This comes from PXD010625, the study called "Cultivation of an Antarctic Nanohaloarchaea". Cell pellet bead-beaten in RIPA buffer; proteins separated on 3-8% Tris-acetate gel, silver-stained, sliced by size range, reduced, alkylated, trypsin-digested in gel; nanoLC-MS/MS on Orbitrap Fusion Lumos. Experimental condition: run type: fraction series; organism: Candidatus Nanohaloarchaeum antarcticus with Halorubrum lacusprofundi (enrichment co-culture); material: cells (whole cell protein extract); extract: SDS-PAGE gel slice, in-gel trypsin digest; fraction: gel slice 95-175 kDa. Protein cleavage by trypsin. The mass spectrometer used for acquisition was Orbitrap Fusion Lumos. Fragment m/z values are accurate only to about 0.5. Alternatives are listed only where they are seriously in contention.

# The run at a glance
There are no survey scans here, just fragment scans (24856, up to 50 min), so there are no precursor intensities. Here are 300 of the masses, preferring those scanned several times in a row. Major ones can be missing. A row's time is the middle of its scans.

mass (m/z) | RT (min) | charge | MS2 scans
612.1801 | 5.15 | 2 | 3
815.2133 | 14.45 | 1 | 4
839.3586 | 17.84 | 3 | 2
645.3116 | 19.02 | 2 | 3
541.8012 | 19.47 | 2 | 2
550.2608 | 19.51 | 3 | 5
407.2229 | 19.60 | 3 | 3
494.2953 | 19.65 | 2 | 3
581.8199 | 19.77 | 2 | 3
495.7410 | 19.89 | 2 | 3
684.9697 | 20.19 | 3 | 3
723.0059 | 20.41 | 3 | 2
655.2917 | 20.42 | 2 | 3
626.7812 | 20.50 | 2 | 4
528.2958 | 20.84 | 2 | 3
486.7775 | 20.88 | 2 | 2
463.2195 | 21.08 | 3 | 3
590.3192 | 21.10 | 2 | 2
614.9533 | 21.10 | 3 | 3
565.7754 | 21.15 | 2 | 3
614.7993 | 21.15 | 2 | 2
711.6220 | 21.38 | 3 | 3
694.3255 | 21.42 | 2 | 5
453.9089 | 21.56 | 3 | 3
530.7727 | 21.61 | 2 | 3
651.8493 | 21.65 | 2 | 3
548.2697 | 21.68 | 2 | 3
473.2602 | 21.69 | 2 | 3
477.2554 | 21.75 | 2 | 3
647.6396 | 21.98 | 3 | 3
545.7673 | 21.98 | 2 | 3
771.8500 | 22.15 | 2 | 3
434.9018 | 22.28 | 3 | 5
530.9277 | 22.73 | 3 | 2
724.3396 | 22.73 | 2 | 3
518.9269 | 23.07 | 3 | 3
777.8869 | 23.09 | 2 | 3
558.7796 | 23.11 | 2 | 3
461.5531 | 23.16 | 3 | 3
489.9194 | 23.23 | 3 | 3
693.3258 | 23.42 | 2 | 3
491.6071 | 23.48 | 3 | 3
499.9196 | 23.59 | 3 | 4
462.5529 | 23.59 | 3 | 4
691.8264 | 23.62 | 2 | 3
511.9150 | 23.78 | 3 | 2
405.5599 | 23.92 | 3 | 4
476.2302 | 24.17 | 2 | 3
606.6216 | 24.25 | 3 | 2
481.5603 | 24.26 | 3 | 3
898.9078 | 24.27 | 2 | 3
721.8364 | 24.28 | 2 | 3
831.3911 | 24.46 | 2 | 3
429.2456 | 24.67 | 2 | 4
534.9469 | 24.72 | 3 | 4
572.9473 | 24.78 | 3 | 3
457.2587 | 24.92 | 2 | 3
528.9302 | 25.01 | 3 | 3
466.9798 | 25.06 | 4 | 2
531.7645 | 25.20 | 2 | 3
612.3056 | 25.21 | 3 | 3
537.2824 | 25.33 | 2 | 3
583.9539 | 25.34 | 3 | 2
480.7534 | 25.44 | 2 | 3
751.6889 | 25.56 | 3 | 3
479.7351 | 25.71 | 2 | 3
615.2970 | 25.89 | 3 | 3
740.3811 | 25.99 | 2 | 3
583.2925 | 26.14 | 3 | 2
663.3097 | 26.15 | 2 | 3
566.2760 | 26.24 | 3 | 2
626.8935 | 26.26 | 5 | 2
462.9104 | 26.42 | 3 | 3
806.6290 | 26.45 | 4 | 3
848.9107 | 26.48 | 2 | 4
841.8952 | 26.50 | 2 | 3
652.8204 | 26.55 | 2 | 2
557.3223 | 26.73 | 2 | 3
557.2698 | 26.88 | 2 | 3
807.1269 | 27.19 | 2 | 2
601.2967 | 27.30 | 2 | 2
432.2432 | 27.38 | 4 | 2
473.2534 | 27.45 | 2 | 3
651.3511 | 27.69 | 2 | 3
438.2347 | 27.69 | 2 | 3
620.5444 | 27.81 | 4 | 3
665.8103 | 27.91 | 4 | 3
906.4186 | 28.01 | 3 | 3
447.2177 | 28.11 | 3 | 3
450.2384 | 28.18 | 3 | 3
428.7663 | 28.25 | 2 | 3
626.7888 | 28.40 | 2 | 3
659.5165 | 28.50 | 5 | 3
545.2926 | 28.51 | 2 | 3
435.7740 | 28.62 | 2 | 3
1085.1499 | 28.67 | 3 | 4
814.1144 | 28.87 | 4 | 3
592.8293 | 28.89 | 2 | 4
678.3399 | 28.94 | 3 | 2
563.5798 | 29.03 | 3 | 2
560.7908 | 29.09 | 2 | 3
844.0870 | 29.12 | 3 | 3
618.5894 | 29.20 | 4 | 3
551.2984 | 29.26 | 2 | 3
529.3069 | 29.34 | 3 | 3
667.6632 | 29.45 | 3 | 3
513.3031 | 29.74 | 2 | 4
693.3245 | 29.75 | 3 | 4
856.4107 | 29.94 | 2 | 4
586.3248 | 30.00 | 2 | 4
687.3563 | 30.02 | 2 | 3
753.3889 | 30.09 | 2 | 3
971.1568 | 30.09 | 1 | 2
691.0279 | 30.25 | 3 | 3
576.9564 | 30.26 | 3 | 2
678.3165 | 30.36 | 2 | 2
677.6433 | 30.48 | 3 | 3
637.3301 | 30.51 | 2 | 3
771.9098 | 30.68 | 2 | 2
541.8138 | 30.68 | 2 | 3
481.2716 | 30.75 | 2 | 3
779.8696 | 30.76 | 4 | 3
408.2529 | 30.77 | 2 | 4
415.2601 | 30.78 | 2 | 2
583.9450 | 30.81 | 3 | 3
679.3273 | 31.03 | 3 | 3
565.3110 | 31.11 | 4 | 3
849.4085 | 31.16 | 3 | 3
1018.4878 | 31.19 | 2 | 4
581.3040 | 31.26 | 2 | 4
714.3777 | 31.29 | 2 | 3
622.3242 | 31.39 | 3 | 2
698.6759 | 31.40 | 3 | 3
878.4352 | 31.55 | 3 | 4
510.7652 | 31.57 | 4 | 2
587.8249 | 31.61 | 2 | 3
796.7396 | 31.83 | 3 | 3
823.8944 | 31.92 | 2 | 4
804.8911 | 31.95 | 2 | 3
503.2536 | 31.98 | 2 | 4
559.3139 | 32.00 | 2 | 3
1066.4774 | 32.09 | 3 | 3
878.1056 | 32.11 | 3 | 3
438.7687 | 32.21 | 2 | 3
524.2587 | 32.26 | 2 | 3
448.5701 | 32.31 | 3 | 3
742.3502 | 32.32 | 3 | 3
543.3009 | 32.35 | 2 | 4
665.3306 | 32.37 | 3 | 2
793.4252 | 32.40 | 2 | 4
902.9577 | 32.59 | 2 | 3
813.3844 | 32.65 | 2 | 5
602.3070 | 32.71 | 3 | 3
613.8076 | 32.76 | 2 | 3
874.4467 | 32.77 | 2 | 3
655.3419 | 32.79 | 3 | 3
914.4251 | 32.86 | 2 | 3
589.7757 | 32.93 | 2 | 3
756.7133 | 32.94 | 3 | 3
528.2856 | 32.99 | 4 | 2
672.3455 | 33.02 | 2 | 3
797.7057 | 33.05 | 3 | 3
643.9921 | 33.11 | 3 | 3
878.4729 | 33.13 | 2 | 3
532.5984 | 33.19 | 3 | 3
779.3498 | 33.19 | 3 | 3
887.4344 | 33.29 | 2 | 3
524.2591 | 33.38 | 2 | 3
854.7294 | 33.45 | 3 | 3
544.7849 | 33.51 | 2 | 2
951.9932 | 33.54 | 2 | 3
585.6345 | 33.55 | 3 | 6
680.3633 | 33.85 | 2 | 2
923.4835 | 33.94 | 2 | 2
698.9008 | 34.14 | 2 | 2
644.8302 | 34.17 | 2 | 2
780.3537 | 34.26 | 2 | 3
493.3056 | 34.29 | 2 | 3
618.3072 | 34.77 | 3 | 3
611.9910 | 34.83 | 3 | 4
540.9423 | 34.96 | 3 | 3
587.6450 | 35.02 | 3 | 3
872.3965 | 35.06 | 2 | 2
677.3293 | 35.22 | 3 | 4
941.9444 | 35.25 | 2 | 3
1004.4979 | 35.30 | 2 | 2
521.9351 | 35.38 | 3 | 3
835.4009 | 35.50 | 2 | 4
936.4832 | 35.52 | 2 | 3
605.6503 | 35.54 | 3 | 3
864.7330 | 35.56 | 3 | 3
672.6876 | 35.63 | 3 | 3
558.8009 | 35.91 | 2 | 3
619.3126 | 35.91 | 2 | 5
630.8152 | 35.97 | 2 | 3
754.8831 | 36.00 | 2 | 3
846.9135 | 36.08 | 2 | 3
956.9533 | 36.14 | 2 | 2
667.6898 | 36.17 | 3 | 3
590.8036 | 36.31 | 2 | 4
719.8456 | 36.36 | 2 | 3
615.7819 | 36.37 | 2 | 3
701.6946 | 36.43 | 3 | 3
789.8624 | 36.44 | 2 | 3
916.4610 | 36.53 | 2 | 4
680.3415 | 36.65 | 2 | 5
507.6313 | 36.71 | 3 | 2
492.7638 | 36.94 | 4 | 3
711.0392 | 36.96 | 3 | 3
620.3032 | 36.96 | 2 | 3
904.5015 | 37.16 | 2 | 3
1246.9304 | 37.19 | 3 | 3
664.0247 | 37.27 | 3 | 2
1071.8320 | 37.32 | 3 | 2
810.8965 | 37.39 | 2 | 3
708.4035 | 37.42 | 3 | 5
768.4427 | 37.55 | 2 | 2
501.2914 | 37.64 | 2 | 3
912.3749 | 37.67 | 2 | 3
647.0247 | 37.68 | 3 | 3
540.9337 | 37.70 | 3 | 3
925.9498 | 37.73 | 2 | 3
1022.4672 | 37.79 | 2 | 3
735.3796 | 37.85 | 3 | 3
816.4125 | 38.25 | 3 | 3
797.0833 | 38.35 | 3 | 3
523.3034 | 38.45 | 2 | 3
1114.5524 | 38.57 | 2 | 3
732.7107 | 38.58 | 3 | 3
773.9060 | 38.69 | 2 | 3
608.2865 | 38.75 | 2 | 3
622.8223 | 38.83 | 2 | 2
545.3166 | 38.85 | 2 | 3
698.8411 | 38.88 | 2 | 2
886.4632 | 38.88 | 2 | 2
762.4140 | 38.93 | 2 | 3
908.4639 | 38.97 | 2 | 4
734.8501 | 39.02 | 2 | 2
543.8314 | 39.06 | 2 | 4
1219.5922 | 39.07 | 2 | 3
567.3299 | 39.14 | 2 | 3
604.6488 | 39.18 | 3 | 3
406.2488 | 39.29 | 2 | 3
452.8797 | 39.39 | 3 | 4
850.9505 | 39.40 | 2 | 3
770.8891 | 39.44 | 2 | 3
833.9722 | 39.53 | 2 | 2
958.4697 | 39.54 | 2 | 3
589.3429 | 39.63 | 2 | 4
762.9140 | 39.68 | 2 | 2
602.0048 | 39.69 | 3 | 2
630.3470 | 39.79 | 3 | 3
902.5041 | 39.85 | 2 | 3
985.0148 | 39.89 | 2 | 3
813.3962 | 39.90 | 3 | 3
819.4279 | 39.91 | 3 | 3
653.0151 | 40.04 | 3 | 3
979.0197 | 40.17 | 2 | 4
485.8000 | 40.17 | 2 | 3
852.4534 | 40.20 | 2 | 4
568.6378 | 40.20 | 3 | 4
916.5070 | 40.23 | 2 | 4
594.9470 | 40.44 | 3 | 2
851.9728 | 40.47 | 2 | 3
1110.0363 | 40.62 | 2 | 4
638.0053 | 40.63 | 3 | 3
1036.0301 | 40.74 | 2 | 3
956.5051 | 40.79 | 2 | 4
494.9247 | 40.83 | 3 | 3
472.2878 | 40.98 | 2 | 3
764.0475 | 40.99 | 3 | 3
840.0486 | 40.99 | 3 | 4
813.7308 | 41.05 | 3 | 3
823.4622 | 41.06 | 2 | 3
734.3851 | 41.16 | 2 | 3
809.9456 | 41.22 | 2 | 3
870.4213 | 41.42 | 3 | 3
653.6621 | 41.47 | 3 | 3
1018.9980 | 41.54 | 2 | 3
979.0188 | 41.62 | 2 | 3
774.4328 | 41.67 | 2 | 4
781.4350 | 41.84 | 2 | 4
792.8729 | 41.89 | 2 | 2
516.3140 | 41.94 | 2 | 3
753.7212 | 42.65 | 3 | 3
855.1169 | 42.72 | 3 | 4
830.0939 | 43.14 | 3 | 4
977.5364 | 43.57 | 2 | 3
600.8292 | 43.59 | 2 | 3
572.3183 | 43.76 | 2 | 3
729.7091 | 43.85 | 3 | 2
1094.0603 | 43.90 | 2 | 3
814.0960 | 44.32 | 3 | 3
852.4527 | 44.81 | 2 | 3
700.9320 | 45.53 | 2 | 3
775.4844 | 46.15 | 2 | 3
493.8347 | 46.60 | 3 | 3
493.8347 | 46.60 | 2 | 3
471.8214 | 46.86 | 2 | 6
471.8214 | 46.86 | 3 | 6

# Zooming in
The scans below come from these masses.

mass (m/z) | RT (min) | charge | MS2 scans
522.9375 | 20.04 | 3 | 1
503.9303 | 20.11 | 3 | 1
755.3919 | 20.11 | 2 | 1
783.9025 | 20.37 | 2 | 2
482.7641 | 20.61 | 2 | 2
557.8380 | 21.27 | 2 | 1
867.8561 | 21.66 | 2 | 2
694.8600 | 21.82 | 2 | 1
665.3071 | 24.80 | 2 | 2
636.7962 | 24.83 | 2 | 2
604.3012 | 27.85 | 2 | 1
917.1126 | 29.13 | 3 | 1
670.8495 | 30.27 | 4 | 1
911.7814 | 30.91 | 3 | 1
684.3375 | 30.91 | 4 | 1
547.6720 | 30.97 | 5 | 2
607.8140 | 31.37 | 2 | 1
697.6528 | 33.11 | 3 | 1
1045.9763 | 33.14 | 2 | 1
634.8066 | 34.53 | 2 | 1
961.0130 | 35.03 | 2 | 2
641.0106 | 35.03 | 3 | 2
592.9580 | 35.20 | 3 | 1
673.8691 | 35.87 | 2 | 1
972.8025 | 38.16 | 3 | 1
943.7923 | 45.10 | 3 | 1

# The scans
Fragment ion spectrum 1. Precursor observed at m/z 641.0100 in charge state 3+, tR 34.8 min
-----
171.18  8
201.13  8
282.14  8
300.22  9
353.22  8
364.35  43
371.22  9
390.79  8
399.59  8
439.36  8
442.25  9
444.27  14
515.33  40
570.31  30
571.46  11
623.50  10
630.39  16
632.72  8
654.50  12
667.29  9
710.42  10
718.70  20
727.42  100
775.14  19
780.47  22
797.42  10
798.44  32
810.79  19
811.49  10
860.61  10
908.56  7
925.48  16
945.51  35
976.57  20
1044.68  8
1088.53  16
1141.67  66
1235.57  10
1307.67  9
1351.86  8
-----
Possible peptides:
  AVEAAQPLPVFAPDAPATR, 99%
Annotated peaks: y4 = 444.27, y5 = 515.33, y6 = 630.39, y7 = 727.42, y7 2+ = 364.35, y8 = 798.44, y9 = 945.51, y10 = 1044.68, y11 = 1141.67, y13 = 1351.86, y16 2+ = 811.49, y18 2+ = 925.48, b2 = 171.18, b3 = 300.22, b4 = 371.22, b5 = 442.25, b6 = 570.31, b7 = 667.29, b8 = 780.47, b9 2+ = 439.36, b10 = 976.57, y7-NH3 = 710.42, b3-H2O = 282.14, b4-H2O = 353.22, b8 2+ or y8-H2O 2+ = 390.79

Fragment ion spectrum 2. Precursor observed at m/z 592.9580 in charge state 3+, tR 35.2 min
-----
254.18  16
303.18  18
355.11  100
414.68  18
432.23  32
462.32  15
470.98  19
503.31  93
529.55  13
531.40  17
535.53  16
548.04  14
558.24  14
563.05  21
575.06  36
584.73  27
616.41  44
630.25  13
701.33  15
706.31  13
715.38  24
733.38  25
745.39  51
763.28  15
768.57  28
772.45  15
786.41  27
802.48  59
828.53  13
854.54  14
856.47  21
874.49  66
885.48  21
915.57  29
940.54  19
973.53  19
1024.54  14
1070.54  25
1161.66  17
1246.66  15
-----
Possible peptides:
  ATTGTVSDAVEEIAEGAR, 99%
Annotated peaks: y3 = 303.18, y5 = 503.31, y6 = 616.41, y7 = 745.39, y8 = 874.49, y9 = 973.53, y12 = 1246.66, b6 = 531.40, b8 = 733.38, b12 = 1161.66, y8-H2O = 856.47, b9-H2O = 786.41, b10-H2O = 885.48, y4 or b5 = 432.23

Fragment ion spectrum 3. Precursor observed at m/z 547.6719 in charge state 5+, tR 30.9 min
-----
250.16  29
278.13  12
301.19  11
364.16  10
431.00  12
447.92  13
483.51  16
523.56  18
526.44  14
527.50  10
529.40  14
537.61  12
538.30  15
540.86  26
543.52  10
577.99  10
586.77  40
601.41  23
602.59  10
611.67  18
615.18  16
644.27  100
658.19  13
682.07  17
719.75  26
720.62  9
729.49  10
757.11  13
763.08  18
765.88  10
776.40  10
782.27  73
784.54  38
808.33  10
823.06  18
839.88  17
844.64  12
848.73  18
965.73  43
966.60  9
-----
Possible peptides:
  NYLGENLPHEPEHEMVDKAELLR as its M+1 isotope, 99%
Annotated peaks: y5 = 601.41, y5 2+ = 301.19, y6 = 729.49, y7 = 844.64, y14 2+ = 848.73, y16 2+ = 965.73, y16 3+ = 644.27, y19 3+ = 763.08, b2 = 278.13, b13 2+ = 765.88, a2 = 250.16, y5 isotope = 602.59

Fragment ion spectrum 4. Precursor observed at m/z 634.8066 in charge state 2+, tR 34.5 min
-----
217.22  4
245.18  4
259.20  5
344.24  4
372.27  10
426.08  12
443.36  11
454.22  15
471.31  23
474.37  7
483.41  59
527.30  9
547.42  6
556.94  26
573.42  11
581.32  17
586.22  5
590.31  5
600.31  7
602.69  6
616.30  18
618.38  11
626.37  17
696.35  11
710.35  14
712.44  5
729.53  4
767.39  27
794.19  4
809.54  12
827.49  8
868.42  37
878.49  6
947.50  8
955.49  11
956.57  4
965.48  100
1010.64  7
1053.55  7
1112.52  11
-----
Possible peptides:
  GVFPTADGWYR, 99%
Annotated peaks: y4 = 581.32, y5 = 696.35, y6 = 767.39, y7 = 868.42, y8 = 965.48, y8 2+ = 483.41, y9 = 1112.52, y9 2+ = 556.94, b6 = 573.42, y8-H2O = 947.50

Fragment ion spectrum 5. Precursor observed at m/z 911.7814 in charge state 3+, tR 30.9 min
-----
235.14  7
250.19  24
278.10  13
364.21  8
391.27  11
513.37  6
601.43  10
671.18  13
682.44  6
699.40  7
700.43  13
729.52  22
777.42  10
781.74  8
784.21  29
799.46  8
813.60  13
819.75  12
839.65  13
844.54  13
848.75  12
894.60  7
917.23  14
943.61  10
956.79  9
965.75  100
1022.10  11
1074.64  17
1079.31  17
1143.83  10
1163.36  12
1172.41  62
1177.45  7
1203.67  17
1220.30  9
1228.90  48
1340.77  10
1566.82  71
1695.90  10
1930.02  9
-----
Possible peptides:
  NYLGENLPHEPEHEMVDKAELLR, 99%
Annotated peaks: y5 = 601.43, y6 = 729.52, y7 = 844.54, y8 = 943.61, y9 = 1074.64, y10 = 1203.67, y11 = 1340.77, y11 2+ = 671.18, y13 = 1566.82, y13 2+ = 784.21, y14 = 1695.90, y14 2+ = 848.75, y15 2+ = 917.23, y16 = 1930.02, y16 2+ = 965.75, y17 2+ = 1022.10, y18 2+ = 1079.31, y19 2+ = 1143.83, y20 2+ = 1172.41, y20 3+ = 781.74, y21 2+ = 1228.90, y21 3+ = 819.75, b2 = 278.10, b3 = 391.27, y4-NH3 = 513.37, y14-H2O 2+ = 839.65, y20-H2O 2+ = 1163.36, a2 = 250.19

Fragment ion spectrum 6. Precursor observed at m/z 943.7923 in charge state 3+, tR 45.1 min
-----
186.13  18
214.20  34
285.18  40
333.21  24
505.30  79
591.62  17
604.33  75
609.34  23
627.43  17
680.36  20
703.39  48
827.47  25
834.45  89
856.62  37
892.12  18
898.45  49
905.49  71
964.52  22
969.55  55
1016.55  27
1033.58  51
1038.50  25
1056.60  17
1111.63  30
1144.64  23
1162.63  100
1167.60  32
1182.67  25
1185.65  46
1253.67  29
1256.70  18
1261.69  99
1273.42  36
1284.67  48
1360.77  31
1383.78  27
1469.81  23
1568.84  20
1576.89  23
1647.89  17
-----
Possible peptides:
  NVAPGPLEDAFAASEVVEQAMVVGDGEK, 99%
Annotated peaks: y3 = 333.21, y5 = 505.30, y6 = 604.33, y7 = 703.39, y8 = 834.45, y9 = 905.49, y10 = 1033.58, y11 = 1162.63, y12 = 1261.69, y13 = 1360.77, y15 = 1576.89, y16 = 1647.89, y25 2+ = 1273.42, b2 = 214.20, b3 = 285.18, b10 = 964.52, b11 = 1111.63, b12 = 1182.67, b13 = 1253.67, b13 2+ = 627.43, b15 = 1469.81, b16 = 1568.84, y10-NH3 = 1016.55, y11-H2O = 1144.64, a2 = 186.13

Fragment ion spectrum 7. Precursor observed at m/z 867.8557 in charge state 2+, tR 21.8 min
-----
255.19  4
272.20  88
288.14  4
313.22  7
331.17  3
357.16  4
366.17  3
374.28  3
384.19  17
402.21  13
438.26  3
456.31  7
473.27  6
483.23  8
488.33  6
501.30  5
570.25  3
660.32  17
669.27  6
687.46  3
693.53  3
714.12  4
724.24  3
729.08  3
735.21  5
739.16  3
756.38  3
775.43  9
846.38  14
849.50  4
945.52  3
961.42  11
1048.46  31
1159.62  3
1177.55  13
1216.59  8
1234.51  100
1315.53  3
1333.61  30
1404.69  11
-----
Possible peptides:
  GGSEAVGESDADGDTDPR, 99%
Annotated peaks: y2 = 272.20, y4 = 488.33, y6 = 660.32, y7 = 775.43, y8 = 846.38, y9 = 961.42, y10 = 1048.46, y11 = 1177.55, y12 = 1234.51, y13 = 1333.61, y14 = 1404.69, b4 = 331.17, b5 = 402.21, b6 = 501.30, b8 = 687.46, y2-NH3 = 255.19, y11-H2O = 1159.62, y12-H2O = 1216.59, y13-H2O = 1315.53, b4-H2O = 313.22, b5-H2O = 384.19, b6-H2O = 483.23, b8-H2O = 669.27, b9-H2O = 756.38, a5 = 374.28, a6 = 473.27

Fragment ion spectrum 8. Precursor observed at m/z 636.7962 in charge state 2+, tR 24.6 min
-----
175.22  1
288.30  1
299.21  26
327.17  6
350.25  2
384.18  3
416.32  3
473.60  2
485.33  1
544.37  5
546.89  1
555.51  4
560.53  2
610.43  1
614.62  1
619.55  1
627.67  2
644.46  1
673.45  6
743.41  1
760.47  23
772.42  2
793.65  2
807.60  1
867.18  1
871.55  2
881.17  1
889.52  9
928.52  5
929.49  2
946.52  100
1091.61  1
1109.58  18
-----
Possible peptides:
  YYGESEQQLR, 99%
Annotated peaks: y1 = 175.22, y2 = 288.30, y3 = 416.32, y4 = 544.37, y5 = 673.45, y6 = 760.47, y7 = 889.52, y8 = 946.52, y8 2+ = 473.60, y9 = 1109.58, y9 2+ = 555.51, b2 = 327.17, b3 = 384.18, y8-H2O = 928.52, a2 = 299.21

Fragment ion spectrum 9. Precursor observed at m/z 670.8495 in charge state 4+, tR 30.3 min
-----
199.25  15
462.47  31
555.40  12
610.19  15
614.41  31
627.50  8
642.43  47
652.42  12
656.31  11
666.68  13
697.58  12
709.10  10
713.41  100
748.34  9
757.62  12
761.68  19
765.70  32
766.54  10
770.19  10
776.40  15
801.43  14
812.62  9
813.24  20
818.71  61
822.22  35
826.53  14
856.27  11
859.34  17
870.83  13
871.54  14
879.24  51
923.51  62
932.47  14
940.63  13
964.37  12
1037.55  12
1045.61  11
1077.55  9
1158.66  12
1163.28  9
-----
Possible peptides: unidentified

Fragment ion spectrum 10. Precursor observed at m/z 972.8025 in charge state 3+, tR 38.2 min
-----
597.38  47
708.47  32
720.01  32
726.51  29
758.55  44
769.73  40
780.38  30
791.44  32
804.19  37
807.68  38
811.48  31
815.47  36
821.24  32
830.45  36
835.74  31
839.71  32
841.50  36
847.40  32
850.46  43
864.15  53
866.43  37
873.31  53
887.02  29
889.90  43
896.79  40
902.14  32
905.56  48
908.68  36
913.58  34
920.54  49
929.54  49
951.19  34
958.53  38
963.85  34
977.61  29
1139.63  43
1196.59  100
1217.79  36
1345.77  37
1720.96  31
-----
Possible peptides:
  LREFTQAELEQFIDPEEDEPPLDR, 90%
Annotated peaks: y5 = 597.38, y6 = 726.51, y7 = 841.50, y10 = 1196.59, y14 2+ = 850.46, b10 = 1217.79, b11 = 1345.77, b14 = 1720.96, b8-NH3 = 958.53

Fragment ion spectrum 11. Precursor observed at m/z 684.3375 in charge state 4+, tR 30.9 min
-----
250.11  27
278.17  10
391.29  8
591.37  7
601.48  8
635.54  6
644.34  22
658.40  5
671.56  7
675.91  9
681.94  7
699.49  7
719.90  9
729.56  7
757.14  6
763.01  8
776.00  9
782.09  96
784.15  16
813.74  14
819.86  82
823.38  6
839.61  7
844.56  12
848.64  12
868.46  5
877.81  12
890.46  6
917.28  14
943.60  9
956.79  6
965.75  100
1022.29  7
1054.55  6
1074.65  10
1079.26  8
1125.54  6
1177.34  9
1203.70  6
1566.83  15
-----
Possible peptides:
  NYLGENLPHEPEHEMVDKAELLR as its M+1 isotope, 98%
Annotated peaks: y5 = 601.48, y6 = 729.56, y7 = 844.56, y8 = 943.60, y9 = 1074.65, y10 = 1203.70, y13 = 1566.83, y13 2+ = 784.15, y14 2+ = 848.64, y15 2+ = 917.28, y16 2+ = 965.75, y16 3+ = 644.34, y17 2+ = 1022.29, y17 3+ = 681.94, y18 2+ = 1079.26, y18 3+ = 719.90, y19 3+ = 763.01, y20 3+ = 782.09, y21 3+ = 819.86, b2 = 278.17, b3 = 391.29, y14-H2O 2+ = 839.61, y17-H2O 3+ = 675.91, a2 = 250.11

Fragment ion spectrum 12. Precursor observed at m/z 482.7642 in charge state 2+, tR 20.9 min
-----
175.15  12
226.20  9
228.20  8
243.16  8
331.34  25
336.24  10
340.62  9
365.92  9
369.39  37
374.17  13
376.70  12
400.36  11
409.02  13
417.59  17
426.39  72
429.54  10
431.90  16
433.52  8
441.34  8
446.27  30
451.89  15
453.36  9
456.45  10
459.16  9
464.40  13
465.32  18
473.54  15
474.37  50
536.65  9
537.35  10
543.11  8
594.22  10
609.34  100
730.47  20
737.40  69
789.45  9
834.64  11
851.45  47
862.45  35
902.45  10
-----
Possible peptides:
  INKYDGVR, 99%
Annotated peaks: y1 = 175.15, y3 = 331.34, y4 = 446.27, y5 = 609.34, y6 = 737.40, y6 2+ = 369.39, y7 = 851.45, y7 2+ = 426.39, b2 = 228.20

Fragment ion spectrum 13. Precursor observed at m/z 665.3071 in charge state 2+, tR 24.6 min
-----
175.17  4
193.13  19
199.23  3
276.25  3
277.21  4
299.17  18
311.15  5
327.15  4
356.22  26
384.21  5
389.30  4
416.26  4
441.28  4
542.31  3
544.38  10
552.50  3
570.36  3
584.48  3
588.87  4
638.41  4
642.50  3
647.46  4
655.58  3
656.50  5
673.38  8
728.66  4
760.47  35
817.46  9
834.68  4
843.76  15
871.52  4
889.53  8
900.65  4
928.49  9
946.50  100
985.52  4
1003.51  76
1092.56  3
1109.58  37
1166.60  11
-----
Compared with scan 8, the neutral mass is about 57.02 Da heavier. The peaks in common include that scan's y1, y3, y4, y5, y6, y7, y8 and y9. Moved by the same mass: that scan's b2 to 384.21, b3 to 441.28.
Possible peptides:
  [Carbamidomethyl]-YYGESEQQLR, 65%
  YYGE[Carbamidomethyl]SEQQLR, 5%
Annotated peaks (best match): y1 = 175.17, y3 = 416.26, y4 = 544.38, y5 = 673.38, y6 = 760.47, y7 = 889.53, y8 = 946.50, y9 = 1109.58, b2 = 384.21, b3 = 441.28, b4 = 570.36, y7-H2O = 871.52, y8-H2O = 928.49, y9-NH3 = 1092.56, a1 = 193.13, a2 = 356.22, a4 = 542.31

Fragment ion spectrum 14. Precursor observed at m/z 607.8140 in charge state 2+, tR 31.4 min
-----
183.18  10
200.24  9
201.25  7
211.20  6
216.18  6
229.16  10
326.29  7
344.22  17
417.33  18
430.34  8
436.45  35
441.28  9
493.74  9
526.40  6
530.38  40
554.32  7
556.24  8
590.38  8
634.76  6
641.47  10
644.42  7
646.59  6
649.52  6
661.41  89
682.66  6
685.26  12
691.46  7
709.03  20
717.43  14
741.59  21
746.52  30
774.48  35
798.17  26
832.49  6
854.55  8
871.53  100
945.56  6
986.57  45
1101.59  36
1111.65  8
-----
Possible peptides:
  LDDPIMLQNR, 99%
Annotated peaks: y3 = 417.33, y4 = 530.38, y5 = 661.41, y6 = 774.48, y7 = 871.53, y7 2+ = 436.45, y8 = 986.57, y8 2+ = 493.74, y9 = 1101.59, b2 = 229.16, b3 = 344.22, b4 = 441.28, b5 = 554.32, b6 = 685.26, y5-NH3 = 644.42, y7-NH3 = 854.55, b2-H2O = 211.20, b3-H2O = 326.29, a5 = 526.40

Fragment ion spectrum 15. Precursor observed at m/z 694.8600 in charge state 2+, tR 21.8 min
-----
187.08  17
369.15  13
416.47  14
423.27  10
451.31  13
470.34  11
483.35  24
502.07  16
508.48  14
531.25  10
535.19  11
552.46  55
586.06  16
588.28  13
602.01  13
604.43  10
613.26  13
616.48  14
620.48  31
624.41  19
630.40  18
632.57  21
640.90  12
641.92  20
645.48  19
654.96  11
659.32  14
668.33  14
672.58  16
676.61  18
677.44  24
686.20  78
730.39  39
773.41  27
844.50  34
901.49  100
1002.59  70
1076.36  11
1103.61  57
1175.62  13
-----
Possible peptides:
  EGVTTGAQNDIKR, 99%
Annotated peaks: y3 = 416.47, y4 = 531.25, y5 = 645.48, y6 = 773.41, y7 = 844.50, y8 = 901.49, y8 2+ = 451.31, y9 = 1002.59, y9 2+ = 502.07, y10 = 1103.61, y10 2+ = 552.46, y11 2+ = 602.01, y12 2+ = 630.40, b2 = 187.08, b4-H2O = 369.15, b5-H2O = 470.34, p-H2O 2+ = 686.20

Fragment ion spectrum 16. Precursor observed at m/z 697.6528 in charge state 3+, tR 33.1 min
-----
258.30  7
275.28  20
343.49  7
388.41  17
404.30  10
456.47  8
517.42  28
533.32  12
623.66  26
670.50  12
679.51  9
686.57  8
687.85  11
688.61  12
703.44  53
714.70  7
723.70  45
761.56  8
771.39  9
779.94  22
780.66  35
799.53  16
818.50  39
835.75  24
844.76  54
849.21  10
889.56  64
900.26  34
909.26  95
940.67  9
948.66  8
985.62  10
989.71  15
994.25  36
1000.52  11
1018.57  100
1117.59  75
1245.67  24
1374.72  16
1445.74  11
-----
Possible peptides:
  NC[Carbamidomethyl]EELAEKVEADWEVNR, 99%
Annotated peaks: y3 = 388.41, y4 = 517.42, y5 = 703.44, y6 = 818.50, y7 = 889.56, y8 = 1018.57, y9 = 1117.59, y10 = 1245.67, y10 2+ = 623.66, y11 = 1374.72, y11 2+ = 687.85, y12 = 1445.74, y12 2+ = 723.70, y13 2+ = 779.94, y14 2+ = 844.76, y15 2+ = 909.26, b2 = 275.28, b3 = 404.30, b4 = 533.32, y5-H2O 2+ = 343.49, y8-H2O = 1000.52, y12-H2O 2+ = 714.70, y14-H2O 2+ = 835.75, y15-H2O 2+ = 900.26, b2-NH3 = 258.30

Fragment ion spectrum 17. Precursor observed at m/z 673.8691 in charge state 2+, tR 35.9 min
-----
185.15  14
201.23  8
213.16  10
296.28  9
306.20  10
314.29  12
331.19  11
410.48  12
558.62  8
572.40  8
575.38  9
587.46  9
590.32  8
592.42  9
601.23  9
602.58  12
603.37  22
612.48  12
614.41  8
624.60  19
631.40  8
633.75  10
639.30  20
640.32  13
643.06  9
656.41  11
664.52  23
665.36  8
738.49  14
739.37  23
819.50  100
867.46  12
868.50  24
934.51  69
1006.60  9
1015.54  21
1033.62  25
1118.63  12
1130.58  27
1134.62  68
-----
Possible peptides:
  VLTVDPFETVAR, 99%
Annotated peaks: y5 = 575.38, y7 = 819.50, y7 2+ = 410.48, y8 = 934.51, y9 = 1033.62, y10 = 1134.62, y11 2+ = 624.60, b2 = 213.16, b3 = 314.29, y9-H2O = 1015.54, b3-H2O = 296.28, a2 = 185.15

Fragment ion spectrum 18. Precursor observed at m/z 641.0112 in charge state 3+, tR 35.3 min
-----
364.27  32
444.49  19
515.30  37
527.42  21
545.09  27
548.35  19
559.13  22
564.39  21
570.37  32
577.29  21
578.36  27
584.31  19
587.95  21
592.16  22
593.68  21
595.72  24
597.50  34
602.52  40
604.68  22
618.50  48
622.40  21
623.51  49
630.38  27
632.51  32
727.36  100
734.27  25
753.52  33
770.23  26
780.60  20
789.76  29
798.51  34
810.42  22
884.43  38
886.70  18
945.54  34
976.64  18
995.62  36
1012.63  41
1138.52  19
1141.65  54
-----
Same precursor as scan 1 and at about the same time. Recurring here: scan 1's b10, y5, y6, y7, y7 2+, y8, y9 and y11.
Possible peptides:
  AVEAAQPLPVFAPDAPATR, 90%
Annotated peaks: y5 = 515.30, y6 = 630.38, y7 = 727.36, y7 2+ = 364.27, y8 = 798.51, y9 = 945.54, y11 = 1141.65, b6 = 570.37, b10 = 976.64

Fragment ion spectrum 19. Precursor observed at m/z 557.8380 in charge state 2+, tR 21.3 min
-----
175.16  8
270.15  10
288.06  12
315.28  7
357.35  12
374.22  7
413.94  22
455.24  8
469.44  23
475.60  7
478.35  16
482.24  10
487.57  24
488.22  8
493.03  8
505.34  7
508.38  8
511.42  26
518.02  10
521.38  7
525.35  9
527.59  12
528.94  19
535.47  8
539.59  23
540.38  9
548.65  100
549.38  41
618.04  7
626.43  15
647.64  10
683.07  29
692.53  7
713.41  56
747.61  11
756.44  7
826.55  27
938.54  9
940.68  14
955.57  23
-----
Possible peptides:
  RTQKLEAIR, 35%
Annotated peaks: y1 = 175.16, y2 = 288.06, y4 = 488.22, b6 = 756.44, b8 = 940.68, y2-H2O = 270.15, p-H2O 2+ = 548.65

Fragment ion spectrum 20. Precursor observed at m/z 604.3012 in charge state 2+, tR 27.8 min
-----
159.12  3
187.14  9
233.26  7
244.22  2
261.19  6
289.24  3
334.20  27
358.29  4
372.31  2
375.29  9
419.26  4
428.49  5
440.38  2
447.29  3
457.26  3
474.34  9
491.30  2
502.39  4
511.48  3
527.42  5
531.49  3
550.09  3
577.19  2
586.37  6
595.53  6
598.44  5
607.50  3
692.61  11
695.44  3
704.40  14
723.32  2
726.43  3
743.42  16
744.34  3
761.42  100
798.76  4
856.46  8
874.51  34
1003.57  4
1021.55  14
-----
Possible peptides:
  GEFLGTEVNNK, 98%
Annotated peaks: y2 = 261.19, y3 = 375.29, y4 = 474.34, y6 = 704.40, y7 = 761.42, y8 = 874.51, y9 = 1021.55, y9 2+ = 511.48, b2 = 187.14, b3 = 334.20, b4 = 447.29, y2-NH3 = 244.22, y3-NH3 = 358.29, y4-NH3 = 457.26, y5-NH3 = 586.37, y7-H2O = 743.42, y8-H2O = 856.46, y9-H2O = 1003.57, a2 = 159.12, a4 = 419.26, p-H2O 2+ = 595.53

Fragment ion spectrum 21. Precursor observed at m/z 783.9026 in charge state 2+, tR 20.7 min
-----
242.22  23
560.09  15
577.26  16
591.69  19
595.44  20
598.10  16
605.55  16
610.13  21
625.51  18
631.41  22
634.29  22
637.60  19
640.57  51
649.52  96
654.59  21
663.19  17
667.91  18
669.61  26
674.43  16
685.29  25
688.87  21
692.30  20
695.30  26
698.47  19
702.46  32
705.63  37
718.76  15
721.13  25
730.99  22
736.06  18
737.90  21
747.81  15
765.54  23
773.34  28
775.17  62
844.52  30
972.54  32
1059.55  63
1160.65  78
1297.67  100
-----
Possible peptides:
  [Carbamidomethyl]-LVHTSQAAGQSPSAR, 85%
Annotated peaks: y7 = 702.46, y8 = 773.34, y9 = 844.52, y10 = 972.54, y11 = 1059.55, y12 = 1160.65, y13 = 1297.67, y13 2+ = 649.52, b5 = 595.44, y7-NH3 = 685.29, y13-H2O 2+ = 640.57, b5-H2O = 577.26, a2 = 242.22, p-H2O 2+ = 775.17

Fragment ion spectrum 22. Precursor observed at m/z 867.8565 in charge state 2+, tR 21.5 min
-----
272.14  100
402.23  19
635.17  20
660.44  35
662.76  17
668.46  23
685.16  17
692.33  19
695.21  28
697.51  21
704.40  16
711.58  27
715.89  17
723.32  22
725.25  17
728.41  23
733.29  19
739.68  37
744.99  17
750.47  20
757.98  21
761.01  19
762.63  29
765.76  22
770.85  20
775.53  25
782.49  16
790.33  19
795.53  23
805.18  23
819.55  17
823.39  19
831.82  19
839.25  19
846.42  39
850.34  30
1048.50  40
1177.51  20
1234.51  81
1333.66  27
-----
Same precursor as scan 7 and at about the same time. Recurring here: that scan's y2, y6, y7, y8, y10, y11, y12 and y13.
Possible peptides:
  GGSEAVGESDADGDTDPR, 99%
Annotated peaks: y2 = 272.14, y6 = 660.44, y7 = 775.53, y8 = 846.42, y10 = 1048.50, y11 = 1177.51, y12 = 1234.51, y13 = 1333.66, b5 = 402.23

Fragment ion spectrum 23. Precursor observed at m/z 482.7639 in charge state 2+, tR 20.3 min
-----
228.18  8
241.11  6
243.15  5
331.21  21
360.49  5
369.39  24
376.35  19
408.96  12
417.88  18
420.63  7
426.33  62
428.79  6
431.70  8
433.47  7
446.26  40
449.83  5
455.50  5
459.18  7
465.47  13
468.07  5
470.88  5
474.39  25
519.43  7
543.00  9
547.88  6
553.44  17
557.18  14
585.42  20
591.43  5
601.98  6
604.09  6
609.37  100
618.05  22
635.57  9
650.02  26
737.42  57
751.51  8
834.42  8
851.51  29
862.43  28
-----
The same precursor as scan 12. The peaks in common include that scan's b2, y3, y4, y5, y6, y6 2+, y7 and y7 2+.
Possible peptides:
  INKYDGVR, 99%
Annotated peaks: y3 = 331.21, y4 = 446.26, y5 = 609.37, y6 = 737.42, y6 2+ = 369.39, y7 = 851.51, y7 2+ = 426.33, b2 = 228.18, b4 = 519.43, y5-H2O = 591.43, y7-NH3 = 834.42

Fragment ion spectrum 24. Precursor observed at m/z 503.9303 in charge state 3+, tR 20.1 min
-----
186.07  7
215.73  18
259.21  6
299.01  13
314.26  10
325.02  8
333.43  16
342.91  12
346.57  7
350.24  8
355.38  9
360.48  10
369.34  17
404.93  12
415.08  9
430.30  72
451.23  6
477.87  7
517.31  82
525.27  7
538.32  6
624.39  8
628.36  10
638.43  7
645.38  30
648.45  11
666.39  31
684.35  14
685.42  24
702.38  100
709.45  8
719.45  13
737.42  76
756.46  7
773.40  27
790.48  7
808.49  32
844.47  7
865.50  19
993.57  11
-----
Compared with scan 21, the neutral mass is about 57.02 Da lighter. The peaks in common include scan 21's y7, y8 and y9. Moved by the same mass: scan 21's b5 to 538.32.
Possible peptides:
  LVHTSQAAGQSPSAR, 99%
Annotated peaks: y4 = 430.30, y4 2+ = 215.73, y5 = 517.31, y5 2+ = 259.21, y6 = 645.38, y7 = 702.38, y8 = 773.40, y9 = 844.47, b3 = 350.24, b4 = 451.23, b5 = 538.32, b6 = 666.39, b7 = 737.42, b7 2+ = 369.34, b8 = 808.49, b8 2+ = 404.93, b9 = 865.50, b10 = 993.57, y6-NH3 = 628.36, y7-H2O = 684.35, y7-NH3 = 685.42, y7-H2O 2+ = 342.91, y8-NH3 = 756.46, y10-H2O 2+ = 477.87, b6-H2O = 648.45, b7-H2O = 719.45, b7-H2O 2+ = 360.48, b8-H2O = 790.48, a6 = 638.43, y3 or b6 2+ = 333.43

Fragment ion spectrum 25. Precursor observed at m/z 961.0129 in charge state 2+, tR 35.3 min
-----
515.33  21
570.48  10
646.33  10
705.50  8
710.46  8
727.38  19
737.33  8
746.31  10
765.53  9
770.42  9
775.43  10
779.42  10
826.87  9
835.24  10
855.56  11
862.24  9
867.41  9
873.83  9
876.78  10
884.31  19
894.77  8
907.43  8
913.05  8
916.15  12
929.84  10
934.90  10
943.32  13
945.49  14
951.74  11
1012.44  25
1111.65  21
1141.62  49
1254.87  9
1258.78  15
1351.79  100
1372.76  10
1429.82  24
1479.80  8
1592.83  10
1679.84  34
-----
Same neutral mass as scan 18, at another charge and at about the same time. Recurring here: that scan's y5, y7, y9 and y11.
Possible peptides:
  AVEAAQPLPVFAPDAPATR, 90%
Annotated peaks: y5 = 515.33, y7 = 727.38, y9 = 945.49, y11 = 1141.62, y13 = 1351.79, y14 = 1479.80, y7-NH3 = 710.46

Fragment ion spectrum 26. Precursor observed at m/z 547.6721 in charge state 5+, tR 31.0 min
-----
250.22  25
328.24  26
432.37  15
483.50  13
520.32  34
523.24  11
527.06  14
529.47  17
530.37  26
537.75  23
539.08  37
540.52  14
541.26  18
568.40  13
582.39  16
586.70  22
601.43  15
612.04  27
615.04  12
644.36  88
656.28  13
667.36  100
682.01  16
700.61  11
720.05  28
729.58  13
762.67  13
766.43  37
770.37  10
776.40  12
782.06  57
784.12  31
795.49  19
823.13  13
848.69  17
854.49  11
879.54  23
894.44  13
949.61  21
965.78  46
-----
Possible peptides:
  NYLGENLPHEPEHEMVDKAELLR as its M+1 isotope, 98%
Annotated peaks: y4 = 530.37, y5 = 601.43, y6 = 729.58, y13 2+ = 784.12, y13 3+ = 523.24, y14 2+ = 848.69, y16 2+ = 965.78, y16 3+ = 644.36, y17 3+ = 682.01, y18 3+ = 720.05, y20 3+ = 782.06, a2 = 250.22

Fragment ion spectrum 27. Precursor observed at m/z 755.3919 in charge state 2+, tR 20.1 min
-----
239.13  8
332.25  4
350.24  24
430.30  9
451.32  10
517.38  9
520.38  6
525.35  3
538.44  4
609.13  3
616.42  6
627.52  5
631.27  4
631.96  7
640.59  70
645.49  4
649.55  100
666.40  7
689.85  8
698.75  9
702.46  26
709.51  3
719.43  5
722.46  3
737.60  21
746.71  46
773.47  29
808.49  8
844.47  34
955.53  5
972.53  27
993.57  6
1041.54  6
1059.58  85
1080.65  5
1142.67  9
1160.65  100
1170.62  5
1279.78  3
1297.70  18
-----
Same neutral mass as scan 24, in a different charge state and at about the same time. Recurring here: scan 24's b8, b10, y4, y5, y6, y7, y8 and y9.
Possible peptides:
  LVHTSQAAGQSPSAR, 99%
Annotated peaks: y4 = 430.30, y5 = 517.38, y6 = 645.49, y7 = 702.46, y8 = 773.47, y9 = 844.47, y10 = 972.53, y11 = 1059.58, y12 = 1160.65, y13 = 1297.70, y13 2+ = 649.55, y14 2+ = 698.75, b3 = 350.24, b4 = 451.32, b5 = 538.44, b6 = 666.40, b7 = 737.60, b8 = 808.49, b10 = 993.57, b11 = 1080.65, y6-H2O = 627.52, y10-NH3 = 955.53, y11-H2O = 1041.54, y12-H2O = 1142.67, y13-H2O = 1279.78, y13-H2O 2+ = 640.59, y14-H2O 2+ = 689.85, b3-H2O = 332.25, b5-H2O = 520.38, b7-H2O = 719.43, a7 = 709.51, p-H2O 2+ = 746.71

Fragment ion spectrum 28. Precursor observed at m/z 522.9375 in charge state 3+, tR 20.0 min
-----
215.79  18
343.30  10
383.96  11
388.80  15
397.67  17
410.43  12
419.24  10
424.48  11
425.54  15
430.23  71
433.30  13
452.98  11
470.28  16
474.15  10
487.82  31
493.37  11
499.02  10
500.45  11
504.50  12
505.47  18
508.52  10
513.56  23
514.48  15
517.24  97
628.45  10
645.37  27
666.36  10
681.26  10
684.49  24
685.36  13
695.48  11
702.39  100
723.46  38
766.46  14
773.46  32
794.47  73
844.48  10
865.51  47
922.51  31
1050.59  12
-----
Possible peptides:
  [Carbamidomethyl]-LVHTSQAAGQSPSAR, 40%
  LVH[Carbamidomethyl]TSQAAGQSPSAR, 30%
Annotated peaks (best match): y4 = 430.23, y4 2+ = 215.79, y6 = 645.37, y7 = 702.39, y8 = 773.46, y9 = 844.48, b6 = 723.46, b7 = 794.47, b7 2+ = 397.67, b8 = 865.51, b9 = 922.51, b10 = 1050.59, b7-H2O 2+ = 388.80, b8-H2O 2+ = 424.48, b9-H2O 2+ = 452.98, b8 2+ or y13 3+ = 433.30

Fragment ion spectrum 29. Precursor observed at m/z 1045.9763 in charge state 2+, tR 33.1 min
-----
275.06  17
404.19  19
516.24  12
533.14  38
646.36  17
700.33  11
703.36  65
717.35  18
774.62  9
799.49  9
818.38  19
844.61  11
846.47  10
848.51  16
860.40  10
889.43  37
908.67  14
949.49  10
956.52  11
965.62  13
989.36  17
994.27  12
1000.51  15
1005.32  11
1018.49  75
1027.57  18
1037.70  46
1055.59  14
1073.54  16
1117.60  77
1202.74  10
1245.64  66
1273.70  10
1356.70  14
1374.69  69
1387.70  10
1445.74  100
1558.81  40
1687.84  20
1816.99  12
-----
Same neutral mass as scan 16, at another charge and at about the same time. The peaks in common include that scan's y6, y7, y8, y9, y10, y11, y12 and y14 2+.
Possible peptides:
  NC[Carbamidomethyl]EELAEKVEADWEVNR, 99%
Annotated peaks: y5 = 703.36, y6 = 818.38, y7 = 889.43, y8 = 1018.49, y9 = 1117.60, y10 = 1245.64, y11 = 1374.69, y12 = 1445.74, y13 = 1558.81, y14 = 1687.84, y14 2+ = 844.61, y15 = 1816.99, y16 2+ = 989.36, b2 = 275.06, b3 = 404.19, b4 = 533.14, b5 = 646.36, b6 = 717.35, b7 = 846.47, b9 = 1073.54, b10 = 1202.74, b11 = 1273.70, y8-H2O = 1000.51, y11-H2O = 1356.70, b4-NH3 = 516.24, b6-NH3 = 700.33, b8-H2O = 956.52, b9-H2O = 1055.59

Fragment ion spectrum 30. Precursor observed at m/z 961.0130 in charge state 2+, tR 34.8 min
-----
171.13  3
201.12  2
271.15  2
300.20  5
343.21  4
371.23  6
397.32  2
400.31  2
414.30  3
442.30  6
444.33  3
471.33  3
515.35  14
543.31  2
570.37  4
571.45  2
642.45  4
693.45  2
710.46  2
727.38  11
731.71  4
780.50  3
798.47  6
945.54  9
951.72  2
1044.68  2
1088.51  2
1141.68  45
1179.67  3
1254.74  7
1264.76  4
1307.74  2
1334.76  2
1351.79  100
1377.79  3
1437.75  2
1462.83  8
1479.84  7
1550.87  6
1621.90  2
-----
Same precursor as scan 25 and at about the same time. The peaks in common include that scan's y5, y7, y9, y11, y13 and y14.
Possible peptides:
  AVEAAQPLPVFAPDAPATR, 99%
Annotated peaks: y4 = 444.33, y5 = 515.35, y7 = 727.38, y8 = 798.47, y9 = 945.54, y10 = 1044.68, y11 = 1141.68, y12 = 1254.74, y13 = 1351.79, y14 = 1479.84, y15 = 1550.87, y16 = 1621.90, b2 = 171.13, b3 = 300.20, b4 = 371.23, b5 = 442.30, b6 = 570.37, y7-NH3 = 710.46, y13-NH3 = 1334.76, y14-NH3 = 1462.83, a4 = 343.21, a5 = 414.30

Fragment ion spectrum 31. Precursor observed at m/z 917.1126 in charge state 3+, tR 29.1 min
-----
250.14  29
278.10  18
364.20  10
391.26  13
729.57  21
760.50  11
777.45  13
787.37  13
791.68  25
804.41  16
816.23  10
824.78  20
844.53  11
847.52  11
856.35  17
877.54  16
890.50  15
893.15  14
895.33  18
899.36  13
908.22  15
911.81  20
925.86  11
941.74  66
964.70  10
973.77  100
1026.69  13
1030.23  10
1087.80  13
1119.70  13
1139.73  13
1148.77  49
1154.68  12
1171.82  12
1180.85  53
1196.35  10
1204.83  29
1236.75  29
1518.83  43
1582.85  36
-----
Compared with scan 5, this peptide measures about 15.99 Da heavier. The peaks in common include that scan's b2, b3, y6 and y7. Shifted by that mass, divided by the ion's charge: that scan's y13 to 1582.85, y14 2+ to 856.35, y16 2+ to 973.77, y17 2+ to 1030.23, y21 2+ to 1236.75.
Possible peptides:
  NYLGENLPHEPEHEM[Oxidation]VDKAELLR, 90%
Annotated peaks: y6 = 729.57, y7 = 844.53, y13 = 1582.85, y14 2+ = 856.35, y16 2+ = 973.77, y17 2+ = 1030.23, y21 2+ = 1236.75, y21 3+ = 824.78, b2 = 278.10, b3 = 391.26, b7 = 804.41, y14-H2O 2+ = 847.52, y16-H2O 2+ = 964.70, a2 = 250.14, b7-NH3 or y20 3+ = 787.37

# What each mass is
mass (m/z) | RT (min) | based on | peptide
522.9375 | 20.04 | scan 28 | [Carbamidomethyl]-LVHTSQAAGQSPSAR (only a guess)
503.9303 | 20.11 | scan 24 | LVHTSQAAGQSPSAR
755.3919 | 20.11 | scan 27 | LVHTSQAAGQSPSAR
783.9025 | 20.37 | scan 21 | [Carbamidomethyl]-LVHTSQAAGQSPSAR
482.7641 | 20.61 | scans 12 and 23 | INKYDGVR
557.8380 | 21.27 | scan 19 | RTQKLEAIR (only a guess)
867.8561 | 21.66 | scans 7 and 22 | GGSEAVGESDADGDTDPR
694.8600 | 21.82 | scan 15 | EGVTTGAQNDIKR
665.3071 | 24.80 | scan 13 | [Carbamidomethyl]-YYGESEQQLR (uncertain)
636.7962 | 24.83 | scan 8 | YYGESEQQLR
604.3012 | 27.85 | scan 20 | GEFLGTEVNNK
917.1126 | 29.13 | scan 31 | NYLGENLPHEPEHEM[Oxidation]VDKAELLR
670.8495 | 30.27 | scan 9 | unknown
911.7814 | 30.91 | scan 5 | NYLGENLPHEPEHEMVDKAELLR
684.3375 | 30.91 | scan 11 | NYLGENLPHEPEHEMVDKAELLR as its M+1 isotope
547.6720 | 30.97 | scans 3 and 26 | NYLGENLPHEPEHEMVDKAELLR as its M+1 isotope
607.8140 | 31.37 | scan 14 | LDDPIMLQNR
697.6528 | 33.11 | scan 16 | NC[Carbamidomethyl]EELAEKVEADWEVNR
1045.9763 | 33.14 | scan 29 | NC[Carbamidomethyl]EELAEKVEADWEVNR
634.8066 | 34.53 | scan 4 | GVFPTADGWYR
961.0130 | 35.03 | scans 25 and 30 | AVEAAQPLPVFAPDAPATR
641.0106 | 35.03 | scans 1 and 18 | AVEAAQPLPVFAPDAPATR
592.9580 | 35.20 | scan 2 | ATTGTVSDAVEEIAEGAR
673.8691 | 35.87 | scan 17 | VLTVDPFETVAR
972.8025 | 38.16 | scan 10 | LREFTQAELEQFIDPEEDEPPLDR
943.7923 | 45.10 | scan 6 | NVAPGPLEDAFAASEVVEQAMVVGDGEK